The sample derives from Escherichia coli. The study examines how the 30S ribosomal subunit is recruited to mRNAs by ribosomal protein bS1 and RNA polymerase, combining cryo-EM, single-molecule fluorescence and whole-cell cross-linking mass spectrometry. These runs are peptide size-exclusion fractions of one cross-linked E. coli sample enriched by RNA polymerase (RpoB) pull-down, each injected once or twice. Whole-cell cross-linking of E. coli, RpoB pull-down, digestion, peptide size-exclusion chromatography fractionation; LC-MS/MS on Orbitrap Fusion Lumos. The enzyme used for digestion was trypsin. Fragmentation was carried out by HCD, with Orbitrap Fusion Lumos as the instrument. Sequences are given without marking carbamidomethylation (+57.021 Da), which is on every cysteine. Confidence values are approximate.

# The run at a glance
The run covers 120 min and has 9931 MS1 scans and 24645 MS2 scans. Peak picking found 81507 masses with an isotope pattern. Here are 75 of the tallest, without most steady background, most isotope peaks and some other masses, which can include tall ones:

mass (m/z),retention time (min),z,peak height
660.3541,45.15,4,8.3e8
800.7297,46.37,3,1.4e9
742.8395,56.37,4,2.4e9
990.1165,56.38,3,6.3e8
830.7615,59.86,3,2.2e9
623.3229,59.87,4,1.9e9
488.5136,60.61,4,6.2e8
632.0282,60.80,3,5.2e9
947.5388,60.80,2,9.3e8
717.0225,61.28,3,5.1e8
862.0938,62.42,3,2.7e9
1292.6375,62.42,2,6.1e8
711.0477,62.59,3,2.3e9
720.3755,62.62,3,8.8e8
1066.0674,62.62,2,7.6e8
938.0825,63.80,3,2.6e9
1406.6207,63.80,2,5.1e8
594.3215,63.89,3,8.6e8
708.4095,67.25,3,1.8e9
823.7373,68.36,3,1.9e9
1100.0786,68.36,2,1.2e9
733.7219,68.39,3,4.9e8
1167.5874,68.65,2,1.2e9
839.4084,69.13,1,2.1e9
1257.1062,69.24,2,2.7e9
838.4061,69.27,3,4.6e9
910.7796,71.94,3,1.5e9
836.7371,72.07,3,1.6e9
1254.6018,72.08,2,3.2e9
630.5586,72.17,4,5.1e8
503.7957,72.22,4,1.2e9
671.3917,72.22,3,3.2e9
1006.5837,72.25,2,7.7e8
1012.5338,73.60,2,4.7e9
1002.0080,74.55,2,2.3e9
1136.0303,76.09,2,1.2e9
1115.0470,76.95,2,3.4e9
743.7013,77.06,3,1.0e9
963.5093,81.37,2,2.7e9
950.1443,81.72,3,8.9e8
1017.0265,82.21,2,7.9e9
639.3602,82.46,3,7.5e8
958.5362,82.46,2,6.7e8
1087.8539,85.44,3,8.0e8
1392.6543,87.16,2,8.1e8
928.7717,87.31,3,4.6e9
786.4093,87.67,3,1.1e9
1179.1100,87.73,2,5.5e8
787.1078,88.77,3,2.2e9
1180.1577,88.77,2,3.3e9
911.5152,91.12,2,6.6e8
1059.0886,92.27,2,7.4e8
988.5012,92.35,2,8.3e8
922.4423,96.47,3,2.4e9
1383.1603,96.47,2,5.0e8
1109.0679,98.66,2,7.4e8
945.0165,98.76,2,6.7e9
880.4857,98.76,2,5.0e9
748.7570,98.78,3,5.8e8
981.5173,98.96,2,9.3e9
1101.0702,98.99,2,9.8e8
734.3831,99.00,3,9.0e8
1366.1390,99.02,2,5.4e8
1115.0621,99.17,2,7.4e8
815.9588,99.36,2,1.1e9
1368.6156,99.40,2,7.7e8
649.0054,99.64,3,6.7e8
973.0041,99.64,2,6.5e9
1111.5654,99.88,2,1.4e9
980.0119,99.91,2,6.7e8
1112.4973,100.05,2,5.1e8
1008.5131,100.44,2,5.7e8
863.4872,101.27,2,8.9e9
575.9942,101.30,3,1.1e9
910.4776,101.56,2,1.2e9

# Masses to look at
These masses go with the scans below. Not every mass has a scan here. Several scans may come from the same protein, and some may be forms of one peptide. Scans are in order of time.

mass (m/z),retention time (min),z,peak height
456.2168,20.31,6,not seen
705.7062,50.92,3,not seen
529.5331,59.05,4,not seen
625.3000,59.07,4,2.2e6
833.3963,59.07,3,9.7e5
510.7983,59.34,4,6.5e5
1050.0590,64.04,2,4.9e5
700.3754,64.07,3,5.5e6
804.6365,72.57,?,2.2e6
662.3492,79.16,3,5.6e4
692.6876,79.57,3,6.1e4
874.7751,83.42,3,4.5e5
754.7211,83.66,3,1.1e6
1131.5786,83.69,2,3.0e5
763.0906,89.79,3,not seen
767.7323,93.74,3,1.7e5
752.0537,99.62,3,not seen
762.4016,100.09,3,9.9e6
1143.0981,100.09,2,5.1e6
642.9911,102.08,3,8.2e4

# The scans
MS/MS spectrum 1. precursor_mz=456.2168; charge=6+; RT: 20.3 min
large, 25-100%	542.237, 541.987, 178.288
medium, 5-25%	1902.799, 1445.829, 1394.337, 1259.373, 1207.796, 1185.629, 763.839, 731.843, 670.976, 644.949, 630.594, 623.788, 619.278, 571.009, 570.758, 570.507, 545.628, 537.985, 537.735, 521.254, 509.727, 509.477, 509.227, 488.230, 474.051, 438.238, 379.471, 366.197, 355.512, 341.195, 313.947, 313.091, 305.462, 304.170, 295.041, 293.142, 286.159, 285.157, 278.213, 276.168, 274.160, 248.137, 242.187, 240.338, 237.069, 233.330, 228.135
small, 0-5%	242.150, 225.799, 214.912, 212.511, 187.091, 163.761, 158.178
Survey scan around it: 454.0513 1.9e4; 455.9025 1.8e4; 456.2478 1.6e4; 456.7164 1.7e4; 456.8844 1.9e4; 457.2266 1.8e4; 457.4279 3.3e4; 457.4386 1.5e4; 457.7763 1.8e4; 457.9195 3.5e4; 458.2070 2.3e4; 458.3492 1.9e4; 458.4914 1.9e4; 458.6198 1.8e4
Best hit: AGLNVLM[Oxidation]TDAHMPPHQHGSHHGDTR
Confidence: speculative
Competing matches: AGLNVLMTDAHM[Oxidation]PPHQHGSHHGDTR, speculative
The fragments leave the site open.
From: N-methyl-L-tryptophan oxidase (solA, P40874), if the peptide is right
Annotation (first sequence): 242.150 [b3]; 276.168 [y2]; 293.142 [y5²⁺]; 438.238 [b5-NH3]; 488.230 [y13³⁺]; 670.976 [b19³⁺]; 731.843 [y13²⁺]

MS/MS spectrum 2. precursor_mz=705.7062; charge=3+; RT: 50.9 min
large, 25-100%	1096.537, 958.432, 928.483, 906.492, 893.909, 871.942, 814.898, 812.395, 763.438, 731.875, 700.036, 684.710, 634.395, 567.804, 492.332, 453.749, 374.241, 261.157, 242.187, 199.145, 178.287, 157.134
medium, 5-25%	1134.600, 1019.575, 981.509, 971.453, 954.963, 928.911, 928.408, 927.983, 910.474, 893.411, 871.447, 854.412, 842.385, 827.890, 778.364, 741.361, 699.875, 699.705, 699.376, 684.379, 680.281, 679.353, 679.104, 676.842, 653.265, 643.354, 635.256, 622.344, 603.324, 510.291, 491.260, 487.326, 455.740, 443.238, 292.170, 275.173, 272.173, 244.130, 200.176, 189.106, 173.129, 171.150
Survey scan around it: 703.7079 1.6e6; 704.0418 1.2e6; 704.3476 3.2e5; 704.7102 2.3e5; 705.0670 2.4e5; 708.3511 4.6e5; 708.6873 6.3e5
Best hit: KIIHPMGEIDAM[Oxidation]EFLINK
Confidence: firm
Competing matches: none close
From: Transcription termination factor Rho (rho, P0AG32)
Annotation: 242.187 [b2]; 244.130 [y2-NH3]; 261.157 [y2]; 374.241 [y3]; 453.749 [b8²⁺]; 455.740 [y7²⁺]; 487.326 [y4]; 491.260 [y8²⁺]; 492.332 [b4]; 510.291 [b9²⁺]; 567.804 [b10²⁺]; 603.324 [b11²⁺]; 634.395 [y5]; 676.842 [b12²⁺]; 699.705 [prec-H2O³⁺]; 700.036 [prec-NH3³⁺]; 741.361 [b13²⁺]; 763.438 [y6]; 812.395 [y14²⁺]; 814.898 [b14²⁺]; 871.447 [b15²⁺]; 906.492 [b8]; 910.474 [y7]; 927.983 [b16²⁺]; 928.483 [b16²⁺ isotope]; 981.509 [y8]; 1019.575 [b9]; 1096.537 [y9]; 1134.600 [b10]

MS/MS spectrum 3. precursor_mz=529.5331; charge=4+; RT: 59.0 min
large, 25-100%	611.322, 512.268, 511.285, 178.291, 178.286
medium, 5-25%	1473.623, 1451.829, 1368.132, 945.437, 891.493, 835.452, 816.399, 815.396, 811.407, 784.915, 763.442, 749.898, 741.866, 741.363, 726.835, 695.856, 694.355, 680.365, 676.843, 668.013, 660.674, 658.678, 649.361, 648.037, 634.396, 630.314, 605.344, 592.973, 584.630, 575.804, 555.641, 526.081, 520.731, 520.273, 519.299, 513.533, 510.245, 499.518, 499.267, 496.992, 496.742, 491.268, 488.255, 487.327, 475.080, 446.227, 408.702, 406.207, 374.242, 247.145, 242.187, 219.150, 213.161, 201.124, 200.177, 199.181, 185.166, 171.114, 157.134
The same neutral mass as scan 2, at another charge, but 8 min later. A modification may sit on another residue here, which would move the fragments between the two sites. The peaks in common include scan 2's b2, b12²⁺, b13²⁺, y3, y4, y5 and y6.
Best hit: KIIHPM[Oxidation]GEIDAMEFLINK
Confidence: good
Competing matches: none close
From: Transcription termination factor Rho (rho, P0AG32)
Annotation: 242.187 [b2]; 374.242 [y3]; 487.327 [y4]; 513.533 [prec-CH4SO⁴⁺]; 575.804 [b10²⁺]; 611.322 [b11²⁺]; 634.396 [y5]; 676.843 [b12²⁺]; 741.363 [b13²⁺]; 741.866 [b13²⁺ isotope]; 763.442 [y6]

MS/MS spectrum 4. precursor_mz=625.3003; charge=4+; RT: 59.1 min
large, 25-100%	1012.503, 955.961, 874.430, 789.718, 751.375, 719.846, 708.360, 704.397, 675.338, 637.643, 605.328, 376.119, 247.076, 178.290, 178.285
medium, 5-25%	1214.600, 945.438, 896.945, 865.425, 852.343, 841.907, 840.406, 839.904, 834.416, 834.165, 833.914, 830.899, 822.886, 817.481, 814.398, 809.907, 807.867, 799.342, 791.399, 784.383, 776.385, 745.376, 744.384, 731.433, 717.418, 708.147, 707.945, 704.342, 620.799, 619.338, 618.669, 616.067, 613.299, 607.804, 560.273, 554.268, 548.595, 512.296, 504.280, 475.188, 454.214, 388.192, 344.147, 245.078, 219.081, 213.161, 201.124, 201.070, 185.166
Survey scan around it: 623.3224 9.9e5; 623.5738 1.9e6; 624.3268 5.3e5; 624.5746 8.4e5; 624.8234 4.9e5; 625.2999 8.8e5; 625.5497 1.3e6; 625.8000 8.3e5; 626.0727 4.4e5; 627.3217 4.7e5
Best hit: MDEVIYEEFKGTGNMELHLSR
Confidence: firm
Competing matches: none close
From: Transcription termination factor Rho (rho, P0AG32)
Annotation: 185.166 [internal VI-CO]; 201.124 [internal LS]; 213.161 [internal VI]; 219.081 [a2]; 245.078 [internal DE]; 247.076 [b2]; 344.147 [internal DEV]; 376.119 [b3]; 475.188 [b4]; 512.296 [y4]; 607.804 [y11²⁺]; 620.799 [prec-H2O⁴⁺]; 637.643 [y16³⁺]; 675.338 [y17³⁺]; 708.360 [y18³⁺]; 751.375 [y19³⁺]; 789.718 [y20³⁺]; 809.907 [y14²⁺]; 865.425 [y15-H2O²⁺]; 874.430 [y15²⁺]; 955.961 [y16²⁺]; 1012.503 [y17²⁺]; 1214.600 [y11]

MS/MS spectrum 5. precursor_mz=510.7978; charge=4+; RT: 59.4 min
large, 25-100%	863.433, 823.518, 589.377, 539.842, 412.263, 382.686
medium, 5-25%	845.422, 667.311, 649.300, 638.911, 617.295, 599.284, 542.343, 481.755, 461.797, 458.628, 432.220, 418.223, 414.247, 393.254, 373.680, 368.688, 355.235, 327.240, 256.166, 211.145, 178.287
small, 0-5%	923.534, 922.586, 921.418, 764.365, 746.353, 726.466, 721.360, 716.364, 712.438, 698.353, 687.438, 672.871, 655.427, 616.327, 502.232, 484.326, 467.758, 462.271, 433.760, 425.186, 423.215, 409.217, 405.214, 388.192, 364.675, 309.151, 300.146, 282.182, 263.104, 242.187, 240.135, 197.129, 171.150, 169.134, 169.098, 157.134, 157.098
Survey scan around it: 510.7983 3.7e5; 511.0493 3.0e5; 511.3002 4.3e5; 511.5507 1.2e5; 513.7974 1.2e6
Best hit: EKFDFPVVGVVPAIKPAAR
Confidence: firm
Competing matches: none close
From: Glutamate racemase (murI, P63633)
Annotation: 157.098 [internal VG]; 169.098 [internal PA]; 169.134 [internal PV-CO]; 197.129 [internal PV]; 240.135 [b2-H2O]; 242.187 [internal IK]; 256.166 [internal VVG]; 263.104 [internal FD]; 282.182 [internal PAI]; 355.235 [internal VVGV]; 373.680 [b6-H2O²⁺]; 382.686 [b6²⁺]; 388.192 [b3-NH3]; 393.254 [y12³⁺]; 405.214 [b3]; 412.263 [y8²⁺]; 414.247 [y4]; 423.215 [b7-H2O²⁺]; 432.220 [b7²⁺]; 458.628 [y14³⁺]; 461.797 [y9²⁺]; 481.755 [b8²⁺]; 502.232 [b4-H2O]; 539.842 [y11²⁺]; 542.343 [y5]; 589.377 [y12²⁺]; 638.911 [y13²⁺]; 649.300 [b5-H2O]; 655.427 [y6]; 667.311 [b5]; 687.438 [y14²⁺]; 726.466 [y7]; 746.353 [b6-H2O]; 764.365 [b6]; 823.518 [y8]; 845.422 [b7-H2O]; 863.433 [b7]; 922.586 [y9]

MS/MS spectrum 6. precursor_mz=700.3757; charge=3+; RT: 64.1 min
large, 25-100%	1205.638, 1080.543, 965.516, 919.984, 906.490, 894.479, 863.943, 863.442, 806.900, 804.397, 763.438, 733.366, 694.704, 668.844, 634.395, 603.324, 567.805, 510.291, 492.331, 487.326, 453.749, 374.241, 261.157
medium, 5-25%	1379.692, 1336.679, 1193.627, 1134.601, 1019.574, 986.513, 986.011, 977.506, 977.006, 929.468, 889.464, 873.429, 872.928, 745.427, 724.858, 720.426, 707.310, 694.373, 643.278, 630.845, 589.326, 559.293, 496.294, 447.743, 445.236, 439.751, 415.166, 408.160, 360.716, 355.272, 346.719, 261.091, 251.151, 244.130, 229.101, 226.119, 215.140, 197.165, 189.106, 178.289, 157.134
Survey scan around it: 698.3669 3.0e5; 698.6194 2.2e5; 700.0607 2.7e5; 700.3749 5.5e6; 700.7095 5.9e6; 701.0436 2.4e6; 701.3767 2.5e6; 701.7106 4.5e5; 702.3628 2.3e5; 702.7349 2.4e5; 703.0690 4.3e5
Against scan 2, the neutral mass is about 15.99 Da lighter. Recurring here: that scan's b10, b10²⁺, b11²⁺, y2, y3, y4, y5 and y6. Shifted by that mass, divided by the ion's charge: that scan's b12²⁺ to 668.844, b13²⁺ to 733.366, b14²⁺ to 806.900, b15²⁺ to 863.442, b16²⁺ to 919.984.
Best hit: KIIHPMGEIDAMEFLINK
Confidence: firm
Competing matches: none close
From: Transcription termination factor Rho (rho, P0AG32)
Annotation: 229.101 [internal PM]; 244.130 [y2-NH3]; 251.151 [internal IH]; 261.091 [internal ME]; 261.157 [y2]; 355.272 [b3]; 360.716 [b6²⁺]; 374.241 [y3]; 408.160 [internal MEF]; 415.166 [internal PMGE]; 445.236 [b8-NH3²⁺]; 447.743 [y7²⁺]; 453.749 [b8²⁺]; 487.326 [y4]; 492.331 [b4]; 510.291 [b9²⁺]; 559.293 [b10-NH3²⁺]; 567.805 [b10²⁺]; 603.324 [b11²⁺]; 634.395 [y5]; 643.278 [internal PMGEID]; 668.844 [b12²⁺]; 694.373 [prec-H2O³⁺]; 694.704 [prec-NH3³⁺]; 720.426 [b6]; 724.858 [b13-NH3²⁺]; 733.366 [b13²⁺]; 745.427 [y6-H2O]; 763.438 [y6]; 804.397 [y14²⁺]; 806.900 [b14²⁺]; 863.442 [b15²⁺]; 863.943 [b15²⁺ isotope]; 872.928 [y15²⁺]; 873.429 [y15²⁺ isotope]; 889.464 [b8-NH3]; 894.479 [y7]; 906.490 [b8]; 919.984 [b16²⁺]; 929.468 [y16²⁺]; 965.516 [y8]; 977.006 [b17²⁺]; 977.506 [y17-NH3²⁺]; 986.011 [y17²⁺]; 986.513 [y17²⁺ isotope]; 1019.574 [b9]; 1080.543 [y9]; 1134.601 [b10]; 1193.627 [y10]; 1205.638 [b11]; 1336.679 [b12]; 1379.692 [y12]

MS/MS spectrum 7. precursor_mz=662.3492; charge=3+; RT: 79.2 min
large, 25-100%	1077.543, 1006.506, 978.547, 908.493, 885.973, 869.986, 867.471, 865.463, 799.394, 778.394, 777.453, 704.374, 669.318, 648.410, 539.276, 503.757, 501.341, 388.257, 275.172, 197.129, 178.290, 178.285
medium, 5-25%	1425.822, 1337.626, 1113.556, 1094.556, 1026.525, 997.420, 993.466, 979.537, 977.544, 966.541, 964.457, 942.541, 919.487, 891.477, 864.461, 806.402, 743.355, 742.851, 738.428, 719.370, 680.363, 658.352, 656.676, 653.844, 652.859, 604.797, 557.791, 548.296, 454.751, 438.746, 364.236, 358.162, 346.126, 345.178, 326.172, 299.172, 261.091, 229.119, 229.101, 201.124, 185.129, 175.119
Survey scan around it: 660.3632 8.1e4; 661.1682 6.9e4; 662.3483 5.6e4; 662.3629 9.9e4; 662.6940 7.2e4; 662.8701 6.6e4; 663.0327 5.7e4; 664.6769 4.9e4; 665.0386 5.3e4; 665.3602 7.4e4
Best hit: no peptide assigned

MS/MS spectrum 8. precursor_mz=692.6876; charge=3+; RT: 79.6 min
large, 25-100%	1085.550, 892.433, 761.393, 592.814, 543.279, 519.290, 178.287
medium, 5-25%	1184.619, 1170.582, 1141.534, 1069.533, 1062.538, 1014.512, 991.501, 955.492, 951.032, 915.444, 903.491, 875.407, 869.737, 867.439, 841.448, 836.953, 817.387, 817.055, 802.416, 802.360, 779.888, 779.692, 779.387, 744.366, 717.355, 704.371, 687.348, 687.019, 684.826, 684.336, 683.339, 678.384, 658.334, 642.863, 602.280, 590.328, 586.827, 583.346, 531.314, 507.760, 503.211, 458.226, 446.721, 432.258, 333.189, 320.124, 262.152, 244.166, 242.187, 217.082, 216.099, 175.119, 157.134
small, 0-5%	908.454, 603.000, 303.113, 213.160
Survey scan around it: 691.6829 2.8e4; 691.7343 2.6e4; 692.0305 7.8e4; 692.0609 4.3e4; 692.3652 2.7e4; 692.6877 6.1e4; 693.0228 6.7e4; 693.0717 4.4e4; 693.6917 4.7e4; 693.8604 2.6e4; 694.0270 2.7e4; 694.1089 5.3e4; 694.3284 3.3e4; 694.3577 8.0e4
Best hit: TDSAQVAEIVAVMGNASVASR
Confidence: firm
Competing matches: none close
From: Uncharacterized protein YmgD (ymgD, P0AB46)
Annotation: 175.119 [y1]; 213.160 [internal IV]; 217.082 [b2]; 262.152 [y2]; 303.113 [internal MGN]; 333.189 [y3]; 432.258 [y4]; 446.721 [y9²⁺]; 503.211 [b5]; 519.290 [y5]; 590.328 [y6]; 602.280 [b6]; 687.348 [y7-NH3]; 704.371 [y7]; 744.366 [y8-NH3]; 761.393 [y8]; 802.360 [b8]; 875.407 [y9-NH3]; 892.433 [y9]; 915.444 [b9]; 991.501 [y10]; 1014.512 [b10]; 1062.538 [y11]; 1085.550 [b11]; 1184.619 [b12]

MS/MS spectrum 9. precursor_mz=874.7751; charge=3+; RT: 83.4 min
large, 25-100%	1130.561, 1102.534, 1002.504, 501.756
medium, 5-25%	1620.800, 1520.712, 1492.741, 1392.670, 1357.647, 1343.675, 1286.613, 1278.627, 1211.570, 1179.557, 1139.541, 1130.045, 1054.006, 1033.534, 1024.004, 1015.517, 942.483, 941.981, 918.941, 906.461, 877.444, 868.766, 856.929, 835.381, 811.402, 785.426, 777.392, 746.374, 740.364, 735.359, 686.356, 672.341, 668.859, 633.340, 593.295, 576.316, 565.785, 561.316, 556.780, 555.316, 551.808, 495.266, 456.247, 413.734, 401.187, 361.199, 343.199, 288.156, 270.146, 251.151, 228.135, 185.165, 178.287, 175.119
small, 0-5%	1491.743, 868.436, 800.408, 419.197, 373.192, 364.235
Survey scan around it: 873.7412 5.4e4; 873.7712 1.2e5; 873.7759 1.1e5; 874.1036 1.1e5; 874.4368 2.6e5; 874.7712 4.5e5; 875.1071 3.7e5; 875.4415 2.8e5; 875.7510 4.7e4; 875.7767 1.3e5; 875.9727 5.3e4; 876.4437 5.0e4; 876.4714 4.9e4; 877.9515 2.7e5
Best hit: HLLPDLHYIYAFDNVAFPYGEK
Confidence: firm
Competing matches: none close
From: Glutamate racemase (murI, P63633)
Annotation: 251.151 [b2]; 364.235 [b3]; 413.734 [b7²⁺]; 495.266 [b8²⁺]; 551.808 [b9²⁺]; 576.316 [b5]; 593.295 [y5]; 633.340 [b10²⁺]; 668.859 [b11²⁺]; 740.364 [y6]; 811.402 [y7]; 856.929 [b14²⁺]; 868.766 [prec-H2O³⁺]; 906.461 [b15²⁺]; 941.981 [b16²⁺]; 942.483 [b16²⁺ isotope]; 1015.517 [b17²⁺]; 1024.004 [y17²⁺]; 1130.045 [y19²⁺]; 1139.541 [y10]; 1286.613 [y11]; 1357.647 [y12]; 1520.712 [y13]

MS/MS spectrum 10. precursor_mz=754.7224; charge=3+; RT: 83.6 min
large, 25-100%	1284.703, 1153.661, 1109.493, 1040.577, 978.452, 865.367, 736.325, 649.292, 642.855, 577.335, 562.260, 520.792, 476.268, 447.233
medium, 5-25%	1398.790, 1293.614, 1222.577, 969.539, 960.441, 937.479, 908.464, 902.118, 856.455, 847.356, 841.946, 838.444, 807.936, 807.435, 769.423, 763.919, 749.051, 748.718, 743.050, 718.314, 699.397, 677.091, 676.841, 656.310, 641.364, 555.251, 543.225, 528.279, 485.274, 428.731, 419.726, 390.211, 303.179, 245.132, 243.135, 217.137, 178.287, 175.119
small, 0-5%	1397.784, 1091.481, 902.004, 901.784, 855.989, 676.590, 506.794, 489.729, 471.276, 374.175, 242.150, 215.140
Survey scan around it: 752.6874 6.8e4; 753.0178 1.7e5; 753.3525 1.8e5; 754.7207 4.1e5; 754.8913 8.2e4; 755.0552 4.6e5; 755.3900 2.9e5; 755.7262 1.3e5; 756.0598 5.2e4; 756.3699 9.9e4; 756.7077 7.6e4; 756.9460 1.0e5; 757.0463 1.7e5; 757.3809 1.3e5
Best hit: REEILQSLALMLESSDGSQR
Confidence: firm
Competing matches: none close
From: Nucleoid occlusion factor SlmA (slmA, Q8X580)
Annotation: 175.119 [y1]; 215.140 [internal EI-CO]; 217.137 [internal LM-CO]; 242.150 [internal LQ]; 243.135 [internal EI]; 245.132 [internal LM]; 303.179 [y2]; 374.175 [internal MLE]; 390.211 [y3]; 419.726 [b7-H2O²⁺]; 428.731 [b7²⁺]; 447.233 [y4]; 476.268 [b8-H2O²⁺]; 485.274 [b8²⁺]; 489.729 [y9²⁺]; 520.792 [b9²⁺]; 528.279 [b4]; 555.251 [y10²⁺]; 562.260 [y5]; 577.335 [b10²⁺]; 641.364 [b5]; 642.855 [b11²⁺]; 649.292 [y6]; 699.397 [b12²⁺]; 718.314 [y7-H2O]; 736.325 [y7]; 748.718 [prec-H2O³⁺]; 749.051 [prec-NH3³⁺]; 763.919 [b13²⁺]; 769.423 [b6]; 807.435 [b14²⁺]; 807.936 [b14²⁺ isotope]; 838.444 [b7-H2O]; 841.946 [b15-H2O²⁺]; 847.356 [y8-H2O]; 856.455 [b7]; 865.367 [y8]; 908.464 [b16²⁺]; 960.441 [y9-H2O]; 969.539 [b8]; 978.452 [y9]; 1040.577 [b9]; 1091.481 [y10-H2O]; 1109.493 [y10]; 1153.661 [b10]; 1222.577 [y11]; 1284.703 [b11]; 1293.614 [y12]; 1397.784 [b12]; 1398.790 [b12 isotope]

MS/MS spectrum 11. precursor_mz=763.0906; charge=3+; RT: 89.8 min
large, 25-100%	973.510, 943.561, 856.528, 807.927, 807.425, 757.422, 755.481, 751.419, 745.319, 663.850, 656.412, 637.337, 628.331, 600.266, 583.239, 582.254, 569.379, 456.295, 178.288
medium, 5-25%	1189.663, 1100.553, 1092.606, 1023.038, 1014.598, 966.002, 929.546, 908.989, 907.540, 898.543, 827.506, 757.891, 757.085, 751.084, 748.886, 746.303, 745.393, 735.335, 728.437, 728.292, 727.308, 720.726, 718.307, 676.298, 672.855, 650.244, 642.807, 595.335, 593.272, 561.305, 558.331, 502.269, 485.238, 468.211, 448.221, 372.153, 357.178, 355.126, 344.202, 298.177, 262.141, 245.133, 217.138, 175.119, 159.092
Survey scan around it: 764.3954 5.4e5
Best hit: YPLALAVVACNTASTVSLPALR
Confidence: firm
Competing matches: none close
From: Glutamate racemase (murI, P63633)
Annotation: 175.119 [y1]; 298.177 [internal SLP]; 456.295 [y4]; 558.331 [b5]; 569.379 [y5]; 656.412 [y6]; 728.437 [b7]; 755.481 [y7]; 757.085 [prec-H2O³⁺]; 757.422 [prec-NH3³⁺]; 827.506 [b8]; 856.528 [y8]; 898.543 [b9]; 943.561 [y9]; 1014.598 [y10]

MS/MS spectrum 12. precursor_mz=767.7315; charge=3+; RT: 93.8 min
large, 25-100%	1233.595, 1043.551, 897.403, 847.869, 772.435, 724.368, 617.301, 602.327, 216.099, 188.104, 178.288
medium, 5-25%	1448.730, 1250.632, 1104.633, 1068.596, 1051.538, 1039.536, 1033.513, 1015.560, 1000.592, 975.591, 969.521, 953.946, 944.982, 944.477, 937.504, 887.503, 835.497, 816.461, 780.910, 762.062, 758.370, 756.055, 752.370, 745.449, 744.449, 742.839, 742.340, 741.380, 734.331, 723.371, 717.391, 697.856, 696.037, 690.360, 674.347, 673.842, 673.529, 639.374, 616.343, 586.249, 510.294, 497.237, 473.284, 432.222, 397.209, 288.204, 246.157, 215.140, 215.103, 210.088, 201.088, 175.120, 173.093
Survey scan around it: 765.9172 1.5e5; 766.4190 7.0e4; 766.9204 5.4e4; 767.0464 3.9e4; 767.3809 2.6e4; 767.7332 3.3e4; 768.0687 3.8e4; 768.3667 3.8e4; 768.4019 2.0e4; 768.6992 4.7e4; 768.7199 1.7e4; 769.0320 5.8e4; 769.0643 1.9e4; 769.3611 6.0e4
Best hit: NTPVSELITLGE[Methyl]NM[Oxidation]GLENLAR
Confidence: good
Competing matches: none close
From: Transcription termination factor Rho (rho, P0AG32)
Annotation: 175.120 [y1]; 188.104 [a2]; 216.099 [b2]; 246.157 [y2]; 473.284 [y4]; 602.327 [y5]; 617.301 [y11²⁺]; 639.374 [internal PVSELI]; 673.842 [y12²⁺]; 674.347 [y12²⁺ isotope]; 696.037 [y19³⁺]; 723.371 [b7-H2O]; 724.368 [y13²⁺]; 741.380 [b7]; 762.062 [prec-NH3³⁺]; 772.435 [y7]; 780.910 [y14²⁺]; 937.504 [b9-H2O]; 969.521 [y9-CH4SO]; 1033.513 [y9]; 1043.551 [y19²⁺]; 1068.596 [b10]; 1233.595 [y11]

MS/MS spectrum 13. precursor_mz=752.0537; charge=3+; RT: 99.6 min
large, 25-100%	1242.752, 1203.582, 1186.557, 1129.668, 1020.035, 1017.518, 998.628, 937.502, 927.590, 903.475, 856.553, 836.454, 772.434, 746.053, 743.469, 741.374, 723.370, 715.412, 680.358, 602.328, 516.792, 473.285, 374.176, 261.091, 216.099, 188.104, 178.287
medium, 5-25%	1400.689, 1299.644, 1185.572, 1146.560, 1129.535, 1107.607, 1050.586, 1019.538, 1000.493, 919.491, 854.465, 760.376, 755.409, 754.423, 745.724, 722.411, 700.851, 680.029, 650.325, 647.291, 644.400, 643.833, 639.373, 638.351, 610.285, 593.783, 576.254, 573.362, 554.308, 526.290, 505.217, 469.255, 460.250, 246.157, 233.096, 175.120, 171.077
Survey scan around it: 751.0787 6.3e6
Best hit: unassigned

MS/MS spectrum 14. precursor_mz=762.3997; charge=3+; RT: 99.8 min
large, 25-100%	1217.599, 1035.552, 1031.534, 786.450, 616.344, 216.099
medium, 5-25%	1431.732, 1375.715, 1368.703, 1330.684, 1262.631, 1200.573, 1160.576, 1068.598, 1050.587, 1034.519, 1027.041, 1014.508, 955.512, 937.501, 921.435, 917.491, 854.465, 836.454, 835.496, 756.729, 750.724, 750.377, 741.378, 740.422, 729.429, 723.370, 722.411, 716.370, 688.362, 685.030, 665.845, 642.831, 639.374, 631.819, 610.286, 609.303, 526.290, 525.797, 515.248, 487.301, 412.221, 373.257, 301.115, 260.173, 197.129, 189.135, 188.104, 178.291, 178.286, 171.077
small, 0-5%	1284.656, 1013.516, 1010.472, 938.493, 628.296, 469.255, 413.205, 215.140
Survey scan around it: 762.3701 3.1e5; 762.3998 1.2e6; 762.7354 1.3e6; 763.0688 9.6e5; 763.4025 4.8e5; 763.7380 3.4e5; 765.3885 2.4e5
Against scan 12, the neutral mass is about 16.00 Da lighter. The peaks in common include scan 12's b2, b7 and b10. Shifted by that mass, divided by the ion's charge: scan 12's y11 to 1217.599, y11²⁺ to 609.303, y12²⁺ to 665.845, y13²⁺ to 716.370, y19²⁺ to 1035.552.
Best hit: NTPVSELITLGENMGLENLAR[Methyl]
Confidence: good
Competing matches: none close
From: Transcription termination factor Rho (rho, P0AG32)
Annotation: 188.104 [a2]; 189.135 [y1]; 197.129 [internal PV]; 215.140 [internal IT]; 216.099 [b2]; 260.173 [y2]; 301.115 [internal GEN]; 373.257 [y3]; 412.221 [b4]; 413.205 [internal PVSE]; 487.301 [y4]; 526.290 [internal PVSEL]; 609.303 [y11²⁺]; 610.286 [b6-H2O]; 616.344 [y5]; 628.296 [b6]; 639.374 [internal PVSELI]; 665.845 [y12²⁺]; 716.370 [y13²⁺]; 723.370 [b7-H2O]; 729.429 [y6]; 741.378 [b7]; 756.729 [prec-NH3³⁺]; 786.450 [y7]; 836.454 [b8-H2O]; 854.465 [b8]; 917.491 [y8]; 938.493 [b9-NH3]; 955.512 [b9]; 1013.516 [y9-H2O]; 1014.508 [y9-NH3]; 1027.041 [y19-NH3²⁺]; 1031.534 [y9]; 1035.552 [y19²⁺]; 1050.587 [b10-H2O]; 1068.598 [b10]; 1160.576 [y10]; 1200.573 [y11-NH3]; 1217.599 [y11]; 1330.684 [y12]; 1368.703 [b13]; 1431.732 [y13]

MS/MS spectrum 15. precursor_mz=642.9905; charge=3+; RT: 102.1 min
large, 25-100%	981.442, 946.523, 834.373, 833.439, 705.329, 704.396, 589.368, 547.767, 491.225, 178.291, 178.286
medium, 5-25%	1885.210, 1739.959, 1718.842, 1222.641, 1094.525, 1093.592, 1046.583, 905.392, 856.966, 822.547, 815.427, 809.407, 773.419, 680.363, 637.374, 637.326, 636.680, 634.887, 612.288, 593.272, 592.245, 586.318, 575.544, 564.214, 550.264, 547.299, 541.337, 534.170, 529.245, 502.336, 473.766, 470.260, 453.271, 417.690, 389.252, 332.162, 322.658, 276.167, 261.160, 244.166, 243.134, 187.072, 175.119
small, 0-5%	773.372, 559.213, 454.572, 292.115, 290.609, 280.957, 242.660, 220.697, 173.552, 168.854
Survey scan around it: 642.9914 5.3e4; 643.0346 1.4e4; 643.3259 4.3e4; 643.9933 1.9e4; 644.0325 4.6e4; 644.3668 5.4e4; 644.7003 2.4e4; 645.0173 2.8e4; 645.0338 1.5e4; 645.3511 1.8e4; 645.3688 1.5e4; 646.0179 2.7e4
Best hit: M[Oxidation]FD[Dehydrated]SLIEFIEDSLITR
Confidence: tentative
Competing matches: M[Oxidation]FDS[Dehydrated]LIEFIEDSLITR, tentative
The fragments leave the site open.
From: Nucleoid occlusion factor SlmA (slmA, Q8X580)
Annotation (first sequence): 175.119 [y1]; 243.134 [internal IE]; 261.160 [internal FI]; 276.167 [y2]; 389.252 [y3]; 473.766 [y8²⁺]; 502.336 [y4]; 547.299 [y9²⁺]; 589.368 [y5]; 592.245 [b5]; 704.396 [y6]; 705.329 [b6]; 815.427 [y7-H2O]; 833.439 [y7]; 834.373 [b7]; 946.523 [y8]; 981.442 [b8]; 1093.592 [y9]; 1094.525 [b9]; 1222.641 [y10]

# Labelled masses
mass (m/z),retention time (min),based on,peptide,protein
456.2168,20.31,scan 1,AGLNVLM[Oxidation]TDAHMPPHQHGSHHGDTR (only a guess),"solA, if the peptide is right"
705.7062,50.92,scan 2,KIIHPMGEIDAM[Oxidation]EFLINK,rho
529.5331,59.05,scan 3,KIIHPM[Oxidation]GEIDAMEFLINK,rho
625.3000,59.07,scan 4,MDEVIYEEFKGTGNMELHLSR,rho
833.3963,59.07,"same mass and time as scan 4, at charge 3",MDEVIYEEFKGTGNMELHLSR,rho
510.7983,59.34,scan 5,EKFDFPVVGVVPAIKPAAR,murI
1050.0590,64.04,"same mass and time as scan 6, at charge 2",KIIHPMGEIDAMEFLINK,rho
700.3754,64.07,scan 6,KIIHPMGEIDAMEFLINK,rho
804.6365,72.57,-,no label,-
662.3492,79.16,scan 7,no label,-
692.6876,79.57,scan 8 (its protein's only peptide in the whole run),TDSAQVAEIVAVMGNASVASR,ymgD (rests on one peptide)
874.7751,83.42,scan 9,HLLPDLHYIYAFDNVAFPYGEK,murI
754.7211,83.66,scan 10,REEILQSLALMLESSDGSQR,slmA
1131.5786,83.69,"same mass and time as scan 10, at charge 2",REEILQSLALMLESSDGSQR,slmA
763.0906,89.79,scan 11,YPLALAVVACNTASTVSLPALR,murI
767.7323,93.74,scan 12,NTPVSELITLGE[Methyl]NM[Oxidation]GLENLAR,rho
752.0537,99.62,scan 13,no label,-
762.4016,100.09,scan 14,NTPVSELITLGENMGLENLAR[Methyl],rho
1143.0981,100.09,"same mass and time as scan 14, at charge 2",NTPVSELITLGENMGLENLAR[Methyl],rho
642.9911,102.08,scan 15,M[Oxidation]FD[Dehydrated]SLIEFIEDSLITR (site uncertain),slmA

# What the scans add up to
- Scans 2, 3, 4, 6, 12 and 14: 3 peptides of Transcription termination factor Rho (rho, P0AG32). These scans cover residues 8-28, 327-347 and 385-402 of its 419 residues.
- Scans 5, 9 and 11: 3 peptides of Glutamate racemase (murI, P63633). These scans cover residues 42-63 and 83-123 of its 285 residues.
- Scans 10 and 15: 2 peptides of Nucleoid occlusion factor SlmA (slmA, Q8X580). These scans cover residues 12-31 and 58-73 of its 198 residues.